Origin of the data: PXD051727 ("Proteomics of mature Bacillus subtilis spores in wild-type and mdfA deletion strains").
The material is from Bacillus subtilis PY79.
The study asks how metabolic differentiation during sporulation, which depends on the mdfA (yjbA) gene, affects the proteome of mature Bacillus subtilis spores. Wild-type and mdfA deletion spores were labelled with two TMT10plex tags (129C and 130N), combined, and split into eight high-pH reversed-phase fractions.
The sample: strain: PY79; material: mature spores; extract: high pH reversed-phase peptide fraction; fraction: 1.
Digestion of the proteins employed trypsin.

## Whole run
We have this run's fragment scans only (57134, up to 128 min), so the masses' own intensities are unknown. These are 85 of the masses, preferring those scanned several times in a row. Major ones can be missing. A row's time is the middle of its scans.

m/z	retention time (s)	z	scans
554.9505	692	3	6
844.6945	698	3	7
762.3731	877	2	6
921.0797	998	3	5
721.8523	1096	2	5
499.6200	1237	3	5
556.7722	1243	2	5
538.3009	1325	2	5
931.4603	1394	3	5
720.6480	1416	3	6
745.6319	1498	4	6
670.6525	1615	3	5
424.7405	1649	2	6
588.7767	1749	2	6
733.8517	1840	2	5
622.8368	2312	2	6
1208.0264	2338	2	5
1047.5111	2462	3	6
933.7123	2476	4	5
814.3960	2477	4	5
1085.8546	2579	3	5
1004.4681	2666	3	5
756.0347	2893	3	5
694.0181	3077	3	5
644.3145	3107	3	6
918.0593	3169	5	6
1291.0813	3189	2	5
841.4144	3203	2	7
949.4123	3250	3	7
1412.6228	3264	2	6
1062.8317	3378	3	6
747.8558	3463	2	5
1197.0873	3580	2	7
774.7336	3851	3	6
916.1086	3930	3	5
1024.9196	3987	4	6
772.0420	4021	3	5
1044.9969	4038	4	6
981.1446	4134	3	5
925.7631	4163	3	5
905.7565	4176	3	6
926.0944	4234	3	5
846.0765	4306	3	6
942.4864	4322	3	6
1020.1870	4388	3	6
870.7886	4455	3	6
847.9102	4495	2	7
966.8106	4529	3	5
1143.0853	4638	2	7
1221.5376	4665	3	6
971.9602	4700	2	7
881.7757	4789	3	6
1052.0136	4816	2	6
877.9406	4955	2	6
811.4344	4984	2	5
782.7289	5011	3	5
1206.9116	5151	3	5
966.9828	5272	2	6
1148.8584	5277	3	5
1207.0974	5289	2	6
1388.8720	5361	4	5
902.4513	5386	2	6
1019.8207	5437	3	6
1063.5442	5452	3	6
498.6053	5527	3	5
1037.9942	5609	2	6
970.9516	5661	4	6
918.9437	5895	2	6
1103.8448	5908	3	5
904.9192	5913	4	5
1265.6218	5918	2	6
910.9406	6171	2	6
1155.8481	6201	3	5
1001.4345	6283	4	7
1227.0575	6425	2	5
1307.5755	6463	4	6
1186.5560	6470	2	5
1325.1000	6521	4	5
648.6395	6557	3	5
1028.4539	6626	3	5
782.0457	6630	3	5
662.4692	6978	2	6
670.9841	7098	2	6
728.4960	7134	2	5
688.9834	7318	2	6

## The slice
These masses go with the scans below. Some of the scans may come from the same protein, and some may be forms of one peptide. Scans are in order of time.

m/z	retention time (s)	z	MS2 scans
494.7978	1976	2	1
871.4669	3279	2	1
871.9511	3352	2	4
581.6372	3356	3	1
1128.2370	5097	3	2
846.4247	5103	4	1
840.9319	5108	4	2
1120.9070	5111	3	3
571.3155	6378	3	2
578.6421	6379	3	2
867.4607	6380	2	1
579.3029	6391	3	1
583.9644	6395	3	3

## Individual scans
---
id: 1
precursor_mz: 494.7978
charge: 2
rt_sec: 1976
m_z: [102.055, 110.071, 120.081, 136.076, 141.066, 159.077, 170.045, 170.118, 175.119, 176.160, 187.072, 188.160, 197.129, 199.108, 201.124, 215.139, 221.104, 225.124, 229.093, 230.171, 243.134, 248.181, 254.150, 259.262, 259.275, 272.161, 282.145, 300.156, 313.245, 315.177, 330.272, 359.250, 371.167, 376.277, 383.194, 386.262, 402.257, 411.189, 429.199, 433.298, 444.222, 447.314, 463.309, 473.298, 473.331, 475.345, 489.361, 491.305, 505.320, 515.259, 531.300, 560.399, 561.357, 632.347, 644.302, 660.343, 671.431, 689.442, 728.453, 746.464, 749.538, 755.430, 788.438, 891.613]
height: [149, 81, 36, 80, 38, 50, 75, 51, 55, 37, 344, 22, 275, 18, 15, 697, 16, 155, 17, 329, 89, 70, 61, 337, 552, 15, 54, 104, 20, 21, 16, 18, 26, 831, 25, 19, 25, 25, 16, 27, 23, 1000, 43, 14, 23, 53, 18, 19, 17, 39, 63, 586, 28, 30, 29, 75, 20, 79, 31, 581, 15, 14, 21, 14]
Candidate peptides: {"EIGELAK(tmt)": "98%"}
Assignments: 376.277: y1 | 447.314: y2 | 560.399: y3 | 689.442: y4 | 746.464: y5 | 243.134: b2 | 300.156: b3 | 429.199: b4 | 359.250: y1-NH3 | 671.431: y4-H2O | 728.453: y5-H2O | 225.124: b2-H2O | 282.145: b3-H2O | 411.189: b4-H2O | 102.055: a1 | 215.139: a2 | 272.161: a3 | 159.077: int. GE-CO | 187.072: int. GE | 230.171: whole tag

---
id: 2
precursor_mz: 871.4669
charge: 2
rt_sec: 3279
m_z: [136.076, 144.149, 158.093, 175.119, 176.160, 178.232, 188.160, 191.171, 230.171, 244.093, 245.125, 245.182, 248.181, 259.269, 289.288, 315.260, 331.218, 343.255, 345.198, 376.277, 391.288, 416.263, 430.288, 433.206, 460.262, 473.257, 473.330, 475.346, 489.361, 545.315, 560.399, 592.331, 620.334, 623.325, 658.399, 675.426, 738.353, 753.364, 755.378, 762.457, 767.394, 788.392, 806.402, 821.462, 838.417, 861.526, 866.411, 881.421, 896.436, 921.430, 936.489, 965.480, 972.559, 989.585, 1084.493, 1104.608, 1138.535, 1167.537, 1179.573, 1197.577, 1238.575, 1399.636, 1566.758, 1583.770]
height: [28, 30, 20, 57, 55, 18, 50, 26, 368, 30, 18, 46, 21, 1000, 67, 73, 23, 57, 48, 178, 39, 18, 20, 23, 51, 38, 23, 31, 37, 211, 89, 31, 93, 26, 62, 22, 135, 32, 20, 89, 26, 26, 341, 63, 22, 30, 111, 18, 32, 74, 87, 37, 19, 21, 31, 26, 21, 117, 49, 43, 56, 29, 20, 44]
Candidate peptides: {"(tmt)-DQFFEQNEVK(tmt)": "90%"}
Assignments: 376.277: y1 | 475.346: y2 | 345.198: b1 | 473.257: b2 | 767.394: b4 | 896.436: b5 | 1138.535: b7 | 592.331: a3 | 230.171: whole tag
Likely co-fragmented peptide: (tmt)-ISDIYDGEGITSSR (2+, m/z 871.44): 175.119: y1 | 430.288: b2 | 545.315: b3 | 620.334: y6 | 658.399: b4 | 806.402: y8 | 821.462: b5 | 921.430: y9 | 936.489: b6 | 1084.493: y10 | 1179.573: b9 | 1197.577: y11 | 1399.636: y13

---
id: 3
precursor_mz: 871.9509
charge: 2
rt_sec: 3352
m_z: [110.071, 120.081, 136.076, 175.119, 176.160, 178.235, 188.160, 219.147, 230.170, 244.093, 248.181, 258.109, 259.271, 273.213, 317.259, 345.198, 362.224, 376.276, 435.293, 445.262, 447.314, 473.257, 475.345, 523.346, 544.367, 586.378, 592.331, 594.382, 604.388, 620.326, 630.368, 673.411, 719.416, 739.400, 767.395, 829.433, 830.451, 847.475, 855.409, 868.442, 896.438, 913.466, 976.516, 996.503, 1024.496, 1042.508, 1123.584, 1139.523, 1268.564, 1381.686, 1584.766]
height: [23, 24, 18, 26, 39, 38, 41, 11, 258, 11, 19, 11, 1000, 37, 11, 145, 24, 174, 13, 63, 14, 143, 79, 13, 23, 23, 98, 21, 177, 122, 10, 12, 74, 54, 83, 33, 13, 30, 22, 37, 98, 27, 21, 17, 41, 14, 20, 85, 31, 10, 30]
Relative to scan 2, the neutral mass is about 0.97 Da heavier. Shared peaks include scan 2's b1, b2, b4, b5, y1 and y2. Moved by the same mass: that scan's b7 to 1139.523.
Candidate peptides: {"(tmt)-DQFFEQN(deam)EVK(tmt)": "99%"}
Assignments: 376.276: y1 | 475.345: y2 | 604.388: y3 | 719.416: y4 | 847.475: y5 | 976.516: y6 | 1123.584: y7 | 345.198: b1 | 473.257: b2 | 620.326: b3 | 767.395: b4 | 896.438: b5 | 1024.496: b6 | 1139.523: b7 | 1268.564: b8 | 586.378: y3-H2O | 830.451: y5-NH3 | 1381.686: y9-NH3 | 445.262: a2 | 592.331: a3 | 739.400: a4 | 868.442: a5 | 996.503: a6 | 244.093: int. QN(deam) | 258.109: int. EQ | 120.081: F immonium | 230.170: whole tag

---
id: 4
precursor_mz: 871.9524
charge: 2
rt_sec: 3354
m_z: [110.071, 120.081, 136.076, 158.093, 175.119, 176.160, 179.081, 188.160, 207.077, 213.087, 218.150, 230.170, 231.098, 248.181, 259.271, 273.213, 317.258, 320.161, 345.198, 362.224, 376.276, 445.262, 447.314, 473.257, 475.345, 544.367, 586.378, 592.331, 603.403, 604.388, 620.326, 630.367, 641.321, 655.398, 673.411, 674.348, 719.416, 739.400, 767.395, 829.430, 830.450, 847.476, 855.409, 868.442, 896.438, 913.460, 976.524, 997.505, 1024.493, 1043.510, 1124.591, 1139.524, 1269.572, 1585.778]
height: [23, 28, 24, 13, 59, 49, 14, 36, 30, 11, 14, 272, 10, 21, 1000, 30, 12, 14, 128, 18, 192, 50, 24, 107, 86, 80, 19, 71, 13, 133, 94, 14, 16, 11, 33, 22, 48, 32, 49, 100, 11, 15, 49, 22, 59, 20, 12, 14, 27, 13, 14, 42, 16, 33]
The same precursor as scan 3 and at about the same time. Shared peaks include scan 3's b6, b7, y1, y2, y3, y4, y5 and y6.
Candidate peptides: {"(tmt)-DQFFEQN(deam)EVK(tmt)": "99%"}
Assignments: 376.276: y1 | 475.345: y2 | 604.388: y3 | 719.416: y4 | 847.476: y5 | 976.524: y6 | 345.198: b1 | 473.257: b2 | 620.326: b3 | 767.395: b4 | 896.438: b5 | 1024.493: b6 | 1139.524: b7 | 586.378: y3-H2O | 830.450: y5-NH3 | 445.262: a2 | 592.331: a3 | 739.400: a4 | 868.442: a5 | 120.081: F immonium | 230.170: whole tag

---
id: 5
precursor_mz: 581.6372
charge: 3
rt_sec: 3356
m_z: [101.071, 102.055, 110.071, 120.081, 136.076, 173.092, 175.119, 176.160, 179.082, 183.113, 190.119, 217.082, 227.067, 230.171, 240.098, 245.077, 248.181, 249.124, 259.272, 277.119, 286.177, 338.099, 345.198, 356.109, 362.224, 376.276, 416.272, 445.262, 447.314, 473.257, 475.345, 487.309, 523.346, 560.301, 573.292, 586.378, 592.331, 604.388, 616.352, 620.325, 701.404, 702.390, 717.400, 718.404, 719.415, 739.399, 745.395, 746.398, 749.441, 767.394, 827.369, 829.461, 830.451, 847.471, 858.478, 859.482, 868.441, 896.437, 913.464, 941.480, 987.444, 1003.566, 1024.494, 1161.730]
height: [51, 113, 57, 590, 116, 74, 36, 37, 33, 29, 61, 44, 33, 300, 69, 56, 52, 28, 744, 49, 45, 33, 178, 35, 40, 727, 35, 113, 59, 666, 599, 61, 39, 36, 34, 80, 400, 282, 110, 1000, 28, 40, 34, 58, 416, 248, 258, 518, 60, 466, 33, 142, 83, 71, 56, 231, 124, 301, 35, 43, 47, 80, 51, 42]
The same neutral mass as scan 4, in a different charge state and at about the same time. Shared peaks include scan 4's b4, b5, b6, y1, y2, y3, y4 and y5.
Candidate peptides: {"(tmt)-DQFFEQN(deam)EVK(tmt)": "99%"}
Assignments: 376.276: y1 | 475.345: y2 | 604.388: y3 | 719.415: y4 | 847.471: y5 | 345.198: b1 | 473.257: b2 | 620.325: b3 | 767.394: b4 | 896.437: b5 | 1024.494: b6 | 586.378: y3-H2O | 701.404: y4-H2O | 702.390: y4-NH3 | 829.461: y5-H2O | 830.451: y5-NH3 | 445.262: a2 | 592.331: a3 | 739.399: a4 | 868.441: a5 | 217.082: int. N(deam)E-CO | 227.067: int. N(deam)E-H2O | 245.077: int. N(deam)E | 249.124: int. FE-CO | 277.119: int. FE | 101.071: Q immonium | 102.055: E immonium | 120.081: F immonium | 230.171: whole tag

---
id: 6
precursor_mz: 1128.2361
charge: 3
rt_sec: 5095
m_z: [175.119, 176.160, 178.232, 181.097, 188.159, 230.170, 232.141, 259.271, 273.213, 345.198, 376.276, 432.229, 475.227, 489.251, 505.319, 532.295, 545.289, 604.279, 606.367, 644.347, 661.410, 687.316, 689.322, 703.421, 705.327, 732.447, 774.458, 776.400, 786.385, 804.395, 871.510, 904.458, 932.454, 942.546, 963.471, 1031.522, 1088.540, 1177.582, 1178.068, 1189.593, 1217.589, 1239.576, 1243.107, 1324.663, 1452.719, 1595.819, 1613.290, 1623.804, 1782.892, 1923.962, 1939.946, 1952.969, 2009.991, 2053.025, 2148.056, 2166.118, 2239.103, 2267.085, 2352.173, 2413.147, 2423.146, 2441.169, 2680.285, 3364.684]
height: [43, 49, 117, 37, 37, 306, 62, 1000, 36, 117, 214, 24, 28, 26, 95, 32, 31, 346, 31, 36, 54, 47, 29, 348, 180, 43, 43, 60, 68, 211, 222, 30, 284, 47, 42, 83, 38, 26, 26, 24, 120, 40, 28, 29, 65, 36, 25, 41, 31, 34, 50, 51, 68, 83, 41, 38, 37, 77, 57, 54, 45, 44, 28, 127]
Candidate peptides: {"(tmt)-DSGDTVQVGEIIGTISEGAGESSAPAPTEK(tmt), carrying a sodium ion in place of a proton (+21.982 Da) at an undetermined site": "90%"}
Assignments: 376.276: y1 | 505.319: y2 | 606.367: y3 | 703.421: y4 | 774.458: y5 | 871.510: y6 | 942.546: y7 | 1939.946: y18 | 2053.025: y19 | 2166.118: y20 | 2352.173: y22 | 345.198: b1 | 432.229: b2 | 489.251: b3 | 604.279: b4 | 705.327: b5 | 804.395: b6 | 932.454: b7 | 1031.522: b8 | 1088.540: b9 | 1217.589: b10 | 1952.969: b17 | 2009.991: b18 | 2267.085: b21 | 2441.169: b23 | 2680.285: b26 | 687.316: b5-H2O | 786.385: b6-H2O | 2423.146: b23-H2O | 776.400: a6 | 904.458: a7 | 1189.593: a10 | 2239.103: a21 | 2413.147: a23 | 230.170: whole tag

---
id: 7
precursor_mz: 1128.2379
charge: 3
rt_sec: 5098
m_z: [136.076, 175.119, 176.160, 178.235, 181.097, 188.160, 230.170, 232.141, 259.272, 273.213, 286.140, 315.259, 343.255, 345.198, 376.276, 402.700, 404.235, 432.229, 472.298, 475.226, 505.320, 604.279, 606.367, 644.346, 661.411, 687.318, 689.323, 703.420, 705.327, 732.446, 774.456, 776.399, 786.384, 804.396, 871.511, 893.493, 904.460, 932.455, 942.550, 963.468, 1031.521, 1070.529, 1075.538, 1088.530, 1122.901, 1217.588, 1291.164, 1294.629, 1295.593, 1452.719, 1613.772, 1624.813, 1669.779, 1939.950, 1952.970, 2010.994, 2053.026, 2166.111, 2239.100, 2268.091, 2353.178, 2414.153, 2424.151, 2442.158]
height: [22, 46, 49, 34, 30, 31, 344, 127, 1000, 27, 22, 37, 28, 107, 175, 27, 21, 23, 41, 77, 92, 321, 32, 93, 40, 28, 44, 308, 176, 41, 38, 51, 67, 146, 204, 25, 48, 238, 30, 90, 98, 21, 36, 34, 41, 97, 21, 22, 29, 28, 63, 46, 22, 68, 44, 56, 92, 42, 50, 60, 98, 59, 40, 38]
The same precursor as scan 6 and at about the same time. The peaks in common include that scan's y3, y4, y5, y6, y7, y18, y19 and y20.
Candidate peptides: {"(tmt)-DSGDTVQVGEIIGTISEGAGESSAPAPTEK(tmt), carrying a sodium ion in place of a proton (+21.982 Da) at an undetermined site": "90%"}
Assignments: 376.276: y1 | 505.320: y2 | 606.367: y3 | 703.420: y4 | 774.456: y5 | 871.511: y6 | 942.550: y7 | 1939.950: y18 | 2053.026: y19 | 2166.111: y20 | 345.198: b1 | 432.229: b2 | 604.279: b4 | 705.327: b5 | 804.396: b6 | 932.455: b7 | 1031.521: b8 | 1217.588: b10 | 1952.970: b17 | 687.318: b5-H2O | 786.384: b6-H2O | 1070.529: b9-H2O | 404.235: a2 | 776.399: a6 | 904.460: a7 | 286.140: int. VGE | 230.170: whole tag

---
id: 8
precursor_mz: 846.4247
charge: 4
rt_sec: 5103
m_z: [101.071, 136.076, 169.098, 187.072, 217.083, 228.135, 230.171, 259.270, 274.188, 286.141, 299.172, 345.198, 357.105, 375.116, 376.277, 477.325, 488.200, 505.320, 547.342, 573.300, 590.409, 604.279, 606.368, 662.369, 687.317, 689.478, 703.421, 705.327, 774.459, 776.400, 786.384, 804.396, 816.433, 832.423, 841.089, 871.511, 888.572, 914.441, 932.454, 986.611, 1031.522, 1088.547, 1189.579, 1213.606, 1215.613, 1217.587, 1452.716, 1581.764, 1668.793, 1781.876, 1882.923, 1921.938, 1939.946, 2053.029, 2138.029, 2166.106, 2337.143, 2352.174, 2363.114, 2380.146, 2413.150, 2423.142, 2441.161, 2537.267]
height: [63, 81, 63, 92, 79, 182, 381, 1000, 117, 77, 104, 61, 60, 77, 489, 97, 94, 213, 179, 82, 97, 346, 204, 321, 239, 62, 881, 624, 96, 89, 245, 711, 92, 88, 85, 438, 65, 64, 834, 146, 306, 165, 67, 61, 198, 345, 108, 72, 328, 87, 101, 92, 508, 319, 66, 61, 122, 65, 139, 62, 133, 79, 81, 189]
Same neutral mass as scan 6, in a different charge state and at about the same time. Recurring here: scan 6's y3, y4, y5, y6, y18, y19, y20 and y22.
Candidate peptides: {"(tmt)-DSGDTVQVGEIIGTISEGAGESSAPAPTEK(tmt) plus a sodium ion in place of a proton (+21.982 Da), site not determined": "90%"}
Assignments: 376.277: y1 | 505.320: y2 | 606.368: y3 | 703.421: y4 | 774.459: y5 | 871.511: y6 | 1581.764: y14 | 1668.793: y15 | 1781.876: y16 | 1882.923: y17 | 1939.946: y18 | 2053.029: y19 | 2166.106: y20 | 2352.174: y22 | 345.198: b1 | 604.279: b4 | 705.327: b5 | 804.396: b6 | 932.454: b7 | 1031.522: b8 | 1088.547: b9 | 1217.587: b10 | 2441.161: b23 | 1921.938: y18-H2O | 687.317: b5-H2O | 786.384: b6-H2O | 914.441: b7-H2O | 2423.142: b23-H2O | 776.400: a6 | 2413.150: a23 | 169.098: int. AP | 187.072: int. GE | 217.083: int. DT | 228.135: int. VQ | 286.141: int. VGE | 101.071: Q immonium | 230.171: whole tag

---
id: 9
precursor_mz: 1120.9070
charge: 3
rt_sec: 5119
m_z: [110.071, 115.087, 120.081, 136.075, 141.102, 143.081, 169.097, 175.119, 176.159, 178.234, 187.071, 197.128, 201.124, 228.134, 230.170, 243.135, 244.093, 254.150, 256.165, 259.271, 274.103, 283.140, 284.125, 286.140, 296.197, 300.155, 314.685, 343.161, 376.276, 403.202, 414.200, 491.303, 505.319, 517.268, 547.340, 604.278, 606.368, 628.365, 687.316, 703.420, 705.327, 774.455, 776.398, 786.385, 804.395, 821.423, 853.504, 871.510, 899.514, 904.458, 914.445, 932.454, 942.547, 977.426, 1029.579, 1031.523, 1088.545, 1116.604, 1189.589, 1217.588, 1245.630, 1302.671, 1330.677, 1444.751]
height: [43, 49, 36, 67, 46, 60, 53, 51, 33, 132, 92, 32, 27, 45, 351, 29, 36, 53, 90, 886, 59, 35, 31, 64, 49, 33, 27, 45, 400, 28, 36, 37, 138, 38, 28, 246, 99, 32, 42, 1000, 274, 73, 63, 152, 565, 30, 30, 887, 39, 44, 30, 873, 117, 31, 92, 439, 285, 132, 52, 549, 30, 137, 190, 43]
Compared with scan 8, the neutral mass is about 21.97 Da lighter. Shared peaks include that scan's b9, b10, y1, y2, y3, y4, y5 and y6.
Candidate peptides: {"(tmt)-DSGDTVQVGEIIGTISEGAGESSAPAPTEK(tmt)": "99%"}
Assignments: 376.276: y1 | 505.319: y2 | 606.368: y3 | 703.420: y4 | 774.455: y5 | 871.510: y6 | 942.547: y7 | 1029.579: y8 | 1116.604: y9 | 1302.671: y11 | 604.278: b4 | 705.327: b5 | 804.395: b6 | 932.454: b7 | 1031.523: b8 | 1088.545: b9 | 1217.588: b10 | 1330.677: b11 | 853.504: y6-H2O | 687.316: b5-H2O | 786.385: b6-H2O | 914.445: b7-H2O | 776.398: a6 | 904.458: a7 | 1189.589: a10 | 141.102: int. AP-CO | 169.097: int. AP | 187.071: int. GE | 201.124: int. TV | 228.134: int. VQ | 243.135: int. EI | 274.103: int. GDT | 286.140: int. VGE | 300.155: int. GEI | 343.161: int. SSAP | 414.200: int. QVGE | 230.170: whole tag

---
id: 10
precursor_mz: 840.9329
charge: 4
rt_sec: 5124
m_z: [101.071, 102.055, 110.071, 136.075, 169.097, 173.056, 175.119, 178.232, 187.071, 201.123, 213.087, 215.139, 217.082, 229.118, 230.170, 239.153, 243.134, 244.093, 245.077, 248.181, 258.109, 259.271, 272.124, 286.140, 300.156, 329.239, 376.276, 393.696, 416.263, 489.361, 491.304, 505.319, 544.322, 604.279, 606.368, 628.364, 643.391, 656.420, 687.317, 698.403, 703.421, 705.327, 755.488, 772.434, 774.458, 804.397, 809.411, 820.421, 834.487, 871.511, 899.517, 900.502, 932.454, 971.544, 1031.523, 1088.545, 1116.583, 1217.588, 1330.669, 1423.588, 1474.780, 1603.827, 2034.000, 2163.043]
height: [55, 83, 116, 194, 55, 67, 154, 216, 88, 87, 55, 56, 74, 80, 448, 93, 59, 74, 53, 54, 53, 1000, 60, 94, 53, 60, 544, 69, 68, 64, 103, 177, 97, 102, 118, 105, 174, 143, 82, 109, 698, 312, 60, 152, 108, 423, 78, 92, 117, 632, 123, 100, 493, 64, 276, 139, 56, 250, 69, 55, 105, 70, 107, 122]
Same neutral mass as scan 9, in a different charge state and at about the same time. Recurring here: that scan's b10, b11, y1, y2, y3, y4, y5 and y6.
Candidate peptides: {"(tmt)-DSGDTVQVGEIIGTISEGAGESSAPAPTEK(tmt)": "90%"}
Assignments: 376.276: y1 | 505.319: y2 | 606.368: y3 | 703.421: y4 | 774.458: y5 | 871.511: y6 | 604.279: b4 | 705.327: b5 | 804.397: b6 | 932.454: b7 | 1031.523: b8 | 1088.545: b9 | 1217.588: b10 | 1330.669: b11 | 687.317: b5-H2O | 169.097: int. AP | 173.056: int. GD | 187.071: int. GE | 201.123: int. TV | 215.139: int. TI | 217.082: int. DT | 243.134: int. EI | 258.109: int. EGA | 286.140: int. VGE | 300.156: int. GEI | 101.071: Q immonium | 102.055: E immonium | 230.170: whole tag

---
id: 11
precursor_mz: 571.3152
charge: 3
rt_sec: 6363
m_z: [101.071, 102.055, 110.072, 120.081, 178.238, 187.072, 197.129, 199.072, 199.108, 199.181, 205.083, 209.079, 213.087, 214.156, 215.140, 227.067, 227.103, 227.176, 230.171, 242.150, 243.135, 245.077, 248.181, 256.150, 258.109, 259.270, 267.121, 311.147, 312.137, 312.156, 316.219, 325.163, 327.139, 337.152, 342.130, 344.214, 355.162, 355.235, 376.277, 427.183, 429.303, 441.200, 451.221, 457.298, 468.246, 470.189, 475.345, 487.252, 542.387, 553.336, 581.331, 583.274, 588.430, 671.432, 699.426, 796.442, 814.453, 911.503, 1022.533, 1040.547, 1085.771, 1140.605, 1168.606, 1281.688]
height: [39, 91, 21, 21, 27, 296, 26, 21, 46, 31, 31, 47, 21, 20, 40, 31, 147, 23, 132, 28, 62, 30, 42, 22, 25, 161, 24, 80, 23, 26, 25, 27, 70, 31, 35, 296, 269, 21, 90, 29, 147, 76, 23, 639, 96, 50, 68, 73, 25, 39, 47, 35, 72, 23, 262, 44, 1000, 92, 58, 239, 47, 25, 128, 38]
Candidate peptides: {"(tmt)-NLLEDPEQLLLEG": "99%"}
Assignments: 205.083: y2 | 344.214: b1 | 457.298: b2 | 699.426: b4 | 814.453: b5 | 911.503: b6 | 1040.547: b7 | 1168.606: b8 | 1281.688: b9 | 187.072: y2-H2O | 796.442: b5-H2O | 1022.533: b7-H2O | 316.219: a1 | 429.303: a2 | 542.387: a3 | 671.432: a4 | 1140.605: a8 | 199.108: int. PE-CO | 199.181: int. LL-CO | 213.087: int. DP | 214.156: int. QL-CO | 215.140: int. LE-CO | 227.067: int. ED-H2O | 227.103: int. PE | 227.176: int. LL | 242.150: int. QL | 243.135: int. LE | 245.077: int. ED | 258.109: int. EQ | 337.152: int. PEQ-H2O | 342.130: int. EDP | 355.162: int. PEQ | 355.235: int. QLL | 468.246: int. PEQL | 470.189: int. DPEQ | 581.331: int. PEQLL | 101.071: Q immonium | 102.055: E immonium | 230.171: whole tag

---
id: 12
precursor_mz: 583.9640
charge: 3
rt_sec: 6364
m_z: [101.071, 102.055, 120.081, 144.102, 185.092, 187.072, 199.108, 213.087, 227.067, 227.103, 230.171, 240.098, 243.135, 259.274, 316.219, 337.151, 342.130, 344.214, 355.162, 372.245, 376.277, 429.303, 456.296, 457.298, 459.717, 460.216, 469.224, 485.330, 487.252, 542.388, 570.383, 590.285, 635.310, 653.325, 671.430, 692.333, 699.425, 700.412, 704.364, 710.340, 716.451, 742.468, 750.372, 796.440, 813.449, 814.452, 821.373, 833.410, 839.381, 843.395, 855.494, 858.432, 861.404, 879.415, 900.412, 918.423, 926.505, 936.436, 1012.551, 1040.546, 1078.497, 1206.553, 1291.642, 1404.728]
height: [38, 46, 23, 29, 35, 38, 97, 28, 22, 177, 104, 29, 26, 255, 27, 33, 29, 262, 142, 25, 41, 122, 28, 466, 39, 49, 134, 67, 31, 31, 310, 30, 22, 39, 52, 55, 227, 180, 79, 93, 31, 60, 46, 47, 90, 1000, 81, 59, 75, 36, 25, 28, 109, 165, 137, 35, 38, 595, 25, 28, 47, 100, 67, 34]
Relative to scan 11, the neutral mass is about 37.95 Da heavier. The peaks in common include that scan's b1, b2, b4 and b5. Moved by the same mass: that scan's b7 to 1078.497, b8 to 1206.553.
Candidate peptides: {"(tmt)-NLLEDPEQLLLEG, carrying a calcium ion in place of two protons (+37.947 Da) at an undetermined site": "90%"}
Assignments: 839.381: y7 | 936.436: y8 | 344.214: b1 | 457.298: b2 | 570.383: b3 | 699.425: b4 | 814.452: b5 | 1078.497: b7 | 1206.553: b8 | 187.072: y2-H2O | 821.373: y7-H2O | 918.423: y8-H2O | 796.440: b5-H2O | 316.219: a1 | 429.303: a2 | 542.388: a3 | 671.430: a4 | 185.092: int. DP-CO | 213.087: int. DP | 243.135: int. LE | 342.130: int. EDP | 101.071: Q immonium | 102.055: E immonium | 230.171: whole tag

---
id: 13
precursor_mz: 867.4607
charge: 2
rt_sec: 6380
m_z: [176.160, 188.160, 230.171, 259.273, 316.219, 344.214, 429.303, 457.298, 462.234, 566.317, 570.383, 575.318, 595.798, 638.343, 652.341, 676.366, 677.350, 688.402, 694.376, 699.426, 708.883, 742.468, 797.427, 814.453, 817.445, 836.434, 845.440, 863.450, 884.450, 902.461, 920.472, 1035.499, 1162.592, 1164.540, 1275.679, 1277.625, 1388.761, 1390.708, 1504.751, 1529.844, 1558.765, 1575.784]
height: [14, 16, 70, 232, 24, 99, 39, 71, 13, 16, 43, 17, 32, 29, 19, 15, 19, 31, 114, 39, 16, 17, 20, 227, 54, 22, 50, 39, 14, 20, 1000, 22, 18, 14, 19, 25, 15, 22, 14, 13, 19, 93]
Candidate peptides: no confident match

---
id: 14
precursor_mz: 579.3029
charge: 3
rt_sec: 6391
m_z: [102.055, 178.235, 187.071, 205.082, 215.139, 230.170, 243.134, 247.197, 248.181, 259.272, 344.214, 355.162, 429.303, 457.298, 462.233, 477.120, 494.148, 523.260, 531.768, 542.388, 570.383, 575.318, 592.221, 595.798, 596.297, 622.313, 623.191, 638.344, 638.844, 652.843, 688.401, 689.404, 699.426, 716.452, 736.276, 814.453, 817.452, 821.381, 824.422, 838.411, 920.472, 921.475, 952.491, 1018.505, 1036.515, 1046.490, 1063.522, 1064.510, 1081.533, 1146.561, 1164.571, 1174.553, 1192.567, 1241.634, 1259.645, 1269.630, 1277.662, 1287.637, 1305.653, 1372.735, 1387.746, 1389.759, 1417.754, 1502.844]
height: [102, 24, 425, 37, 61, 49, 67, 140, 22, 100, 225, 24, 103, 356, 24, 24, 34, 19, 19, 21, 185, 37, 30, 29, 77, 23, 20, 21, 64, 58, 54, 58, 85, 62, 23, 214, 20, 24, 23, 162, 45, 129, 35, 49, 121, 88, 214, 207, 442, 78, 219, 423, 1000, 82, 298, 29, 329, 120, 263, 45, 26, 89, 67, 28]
Against scan 11, the neutral mass is about 23.96 Da heavier. The peaks in common include scan 11's b1, b2, b4 and y2. Moved by the same mass: scan 11's b5 to 838.411, b7 to 1064.510, b8 to 1192.567, b9 to 1305.653.
Candidate peptides: {"(tmt)-NLLEDPEQLLLEG + an aluminium ion in place of three protons (+23.958 Da) (site open)": "90%"}
Assignments: 205.082: y2 | 344.214: b1 | 457.298: b2 | 570.383: b3 | 699.426: b4 | 838.411: b5 | 1064.510: b7 | 1192.567: b8 | 1305.653: b9 | 187.071: y2-H2O | 821.381: b5-NH3 | 1046.490: b7-H2O | 1174.553: b8-H2O | 1287.637: b9-H2O | 429.303: a2 | 542.388: a3 | 1036.515: a7 | 1164.571: a8 | 1277.662: a9 | 215.139: int. LE-CO | 243.134: int. LE | 355.162: int. PEQ | 494.148: int. D(al)PEQ | 102.055: E immonium | 230.170: whole tag

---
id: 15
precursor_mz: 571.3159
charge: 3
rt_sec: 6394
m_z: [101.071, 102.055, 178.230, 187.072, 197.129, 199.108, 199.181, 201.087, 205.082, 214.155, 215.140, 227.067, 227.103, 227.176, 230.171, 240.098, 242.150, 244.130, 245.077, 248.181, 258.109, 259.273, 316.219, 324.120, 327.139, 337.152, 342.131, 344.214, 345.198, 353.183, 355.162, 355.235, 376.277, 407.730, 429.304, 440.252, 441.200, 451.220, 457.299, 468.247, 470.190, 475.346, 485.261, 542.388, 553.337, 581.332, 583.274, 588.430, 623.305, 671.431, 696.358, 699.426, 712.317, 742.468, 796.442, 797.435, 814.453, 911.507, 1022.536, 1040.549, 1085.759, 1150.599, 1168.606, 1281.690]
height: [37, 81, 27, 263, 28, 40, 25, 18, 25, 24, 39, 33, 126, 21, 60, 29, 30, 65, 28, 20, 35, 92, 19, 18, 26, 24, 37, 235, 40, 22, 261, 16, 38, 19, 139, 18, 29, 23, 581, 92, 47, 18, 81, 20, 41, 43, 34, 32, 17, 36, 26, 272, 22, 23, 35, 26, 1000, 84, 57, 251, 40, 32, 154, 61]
Same precursor as scan 11. Shared peaks include that scan's b2, b4, b5, b6, b7, b8, b9 and y2.
Candidate peptides: {"(tmt)-NLLEDPEQLLLEG": "99%"}
Assignments: 205.082: y2 | 344.214: b1 | 457.299: b2 | 699.426: b4 | 814.453: b5 | 911.507: b6 | 1040.549: b7 | 1168.606: b8 | 1281.690: b9 | 187.072: y2-H2O | 796.442: b5-H2O | 1022.536: b7-H2O | 1150.599: b8-H2O | 316.219: a1 | 429.304: a2 | 542.388: a3 | 671.431: a4 | 199.108: int. PE-CO | 199.181: int. LL-CO | 214.155: int. QL-CO | 227.067: int. ED-H2O | 227.103: int. PE | 227.176: int. LL | 240.098: int. EQ-H2O | 242.150: int. QL | 245.077: int. ED | 258.109: int. EQ | 324.120: int. EDP-H2O | 337.152: int. PEQ-H2O | 342.131: int. EDP | 355.162: int. PEQ | 355.235: int. QLL | 468.247: int. PEQL | 470.190: int. DPEQ | 581.332: int. PEQLL | 101.071: Q immonium | 102.055: E immonium | 230.171: whole tag

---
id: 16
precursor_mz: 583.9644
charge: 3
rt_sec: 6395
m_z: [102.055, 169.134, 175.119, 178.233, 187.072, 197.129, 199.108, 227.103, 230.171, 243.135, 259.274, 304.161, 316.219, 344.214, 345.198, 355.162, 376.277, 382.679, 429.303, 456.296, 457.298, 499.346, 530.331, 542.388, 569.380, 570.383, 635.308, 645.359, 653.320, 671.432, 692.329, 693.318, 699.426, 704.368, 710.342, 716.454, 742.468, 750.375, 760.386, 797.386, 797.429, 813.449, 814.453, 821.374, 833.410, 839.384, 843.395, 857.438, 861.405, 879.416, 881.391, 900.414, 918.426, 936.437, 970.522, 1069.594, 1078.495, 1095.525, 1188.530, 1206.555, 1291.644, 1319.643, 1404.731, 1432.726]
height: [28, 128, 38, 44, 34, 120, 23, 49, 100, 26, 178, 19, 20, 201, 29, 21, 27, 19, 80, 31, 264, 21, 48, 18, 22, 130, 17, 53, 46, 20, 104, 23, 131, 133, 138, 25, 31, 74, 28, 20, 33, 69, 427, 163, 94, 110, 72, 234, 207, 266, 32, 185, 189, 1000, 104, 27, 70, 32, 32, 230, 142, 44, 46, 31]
Same precursor as scan 12. Recurring here: scan 12's b2, b3, b4, b5, b7, b8, y7 and y8.
Candidate peptides: {"(tmt)-NLLEDPEQLLLEG, carrying a calcium ion in place of two protons (+37.947 Da) at an undetermined site": "90%"}
Assignments: 839.384: y7 | 936.437: y8 | 344.214: b1 | 457.298: b2 | 570.383: b3 | 699.426: b4 | 814.453: b5 | 1078.495: b7 | 1206.555: b8 | 1319.643: b9 | 1432.726: b10 | 187.072: y2-H2O | 821.374: y7-H2O | 918.426: y8-H2O | 797.429: b5-NH3 | 316.219: a1 | 429.303: a2 | 542.388: a3 | 671.432: a4 | 1291.644: a9 | 1404.731: a10 | 243.135: int. LE | 102.055: E immonium | 230.171: whole tag

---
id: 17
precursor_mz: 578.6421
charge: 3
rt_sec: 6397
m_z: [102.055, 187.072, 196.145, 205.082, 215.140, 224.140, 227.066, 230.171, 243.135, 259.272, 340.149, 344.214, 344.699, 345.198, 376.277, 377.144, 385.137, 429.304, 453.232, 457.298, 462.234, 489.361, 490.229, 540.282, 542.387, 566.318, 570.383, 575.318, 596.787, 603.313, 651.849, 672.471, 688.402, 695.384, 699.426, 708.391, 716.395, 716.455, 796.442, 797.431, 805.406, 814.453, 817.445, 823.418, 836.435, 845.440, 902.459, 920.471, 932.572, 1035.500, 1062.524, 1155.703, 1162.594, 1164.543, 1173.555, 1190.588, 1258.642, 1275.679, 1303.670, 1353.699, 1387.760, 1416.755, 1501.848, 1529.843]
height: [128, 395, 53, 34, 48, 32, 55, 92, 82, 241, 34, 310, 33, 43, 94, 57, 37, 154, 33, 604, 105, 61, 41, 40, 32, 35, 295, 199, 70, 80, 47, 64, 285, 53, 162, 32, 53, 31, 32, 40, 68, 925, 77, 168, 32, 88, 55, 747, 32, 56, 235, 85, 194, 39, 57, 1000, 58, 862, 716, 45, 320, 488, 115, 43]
Relative to scan 15, the neutral mass is about 21.98 Da heavier. The peaks in common include that scan's b1, b2, b4, b5 and y2. Moved by the same mass: scan 15's b7 to 1062.524, b8 to 1190.588, b9 to 1303.670.
Candidate peptides: {"(tmt)-NLLEDPEQLLLEG plus a sodium ion in place of a proton (+21.982 Da), site not determined": "90%"}
Assignments: 205.082: y2 | 823.418: y7 | 920.471: y8 | 1035.500: y9 | 1164.543: y10 | 344.214: b1 | 457.298: b2 | 570.383: b3 | 699.426: b4 | 814.453: b5 | 1062.524: b7 | 1190.588: b8 | 1303.670: b9 | 1416.755: b10 | 1529.843: b11 | 187.072: y2-H2O | 805.406: y7-H2O | 902.459: y8-H2O | 796.442: b5-H2O | 797.431: b5-NH3 | 1173.555: b8-NH3 | 429.304: a2 | 542.387: a3 | 1162.594: a8 | 1275.679: a9 | 1501.848: a11 | 215.140: int. LE-CO | 243.135: int. LE | 377.144: int. PE(na)Q | 490.229: int. PE(na)QL | 603.313: int. PE(na)QLL | 716.395: int. PE(na)QLLL | 102.055: E immonium | 230.171: whole tag

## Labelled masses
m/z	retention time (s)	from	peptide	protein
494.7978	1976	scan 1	EIGELAK(tmt)	odhB
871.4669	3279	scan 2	(tmt)-DQFFEQNEVK(tmt)	odhB
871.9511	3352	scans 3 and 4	(tmt)-DQFFEQN(deam)EVK(tmt)	odhB
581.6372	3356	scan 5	(tmt)-DQFFEQN(deam)EVK(tmt)	odhB
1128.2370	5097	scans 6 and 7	(tmt)-DSGDTVQVGEIIGTISEGAGESSAPAPTEK(tmt), carrying a sodium ion in place of a proton (+21.982 Da) at an undetermined site	odhB
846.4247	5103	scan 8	(tmt)-DSGDTVQVGEIIGTISEGAGESSAPAPTEK(tmt) with a sodium ion in place of a proton (+21.982 Da); the site is not settled	odhB
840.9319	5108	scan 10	(tmt)-DSGDTVQVGEIIGTISEGAGESSAPAPTEK(tmt)	odhB
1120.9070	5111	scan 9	(tmt)-DSGDTVQVGEIIGTISEGAGESSAPAPTEK(tmt)	odhB
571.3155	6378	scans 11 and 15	(tmt)-NLLEDPEQLLLEG	odhB
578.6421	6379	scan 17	(tmt)-NLLEDPEQLLLEG + a sodium ion in place of a proton (+21.982 Da) (site open)	odhB
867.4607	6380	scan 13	unknown	-
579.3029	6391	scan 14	(tmt)-NLLEDPEQLLLEG with an aluminium ion in place of three protons (+23.958 Da); the site is not settled	odhB
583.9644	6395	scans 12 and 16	(tmt)-NLLEDPEQLLLEG with a calcium ion in place of two protons (+37.947 Da) (unlocalised)	odhB

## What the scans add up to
- Scans 1, 2, 3, 4, 5, 6, 7, 8, 9, 10, 11, 12, 14, 15, 16 and 17: 4 peptides of Dihydrolipoyllysine-residue succinyltransferase component of 2-oxoglutarate dehydrogenase complex (odhB, P16263). These scans cover residues 61-90, 233-242, 309-315 and 405-417 of its 417 residues.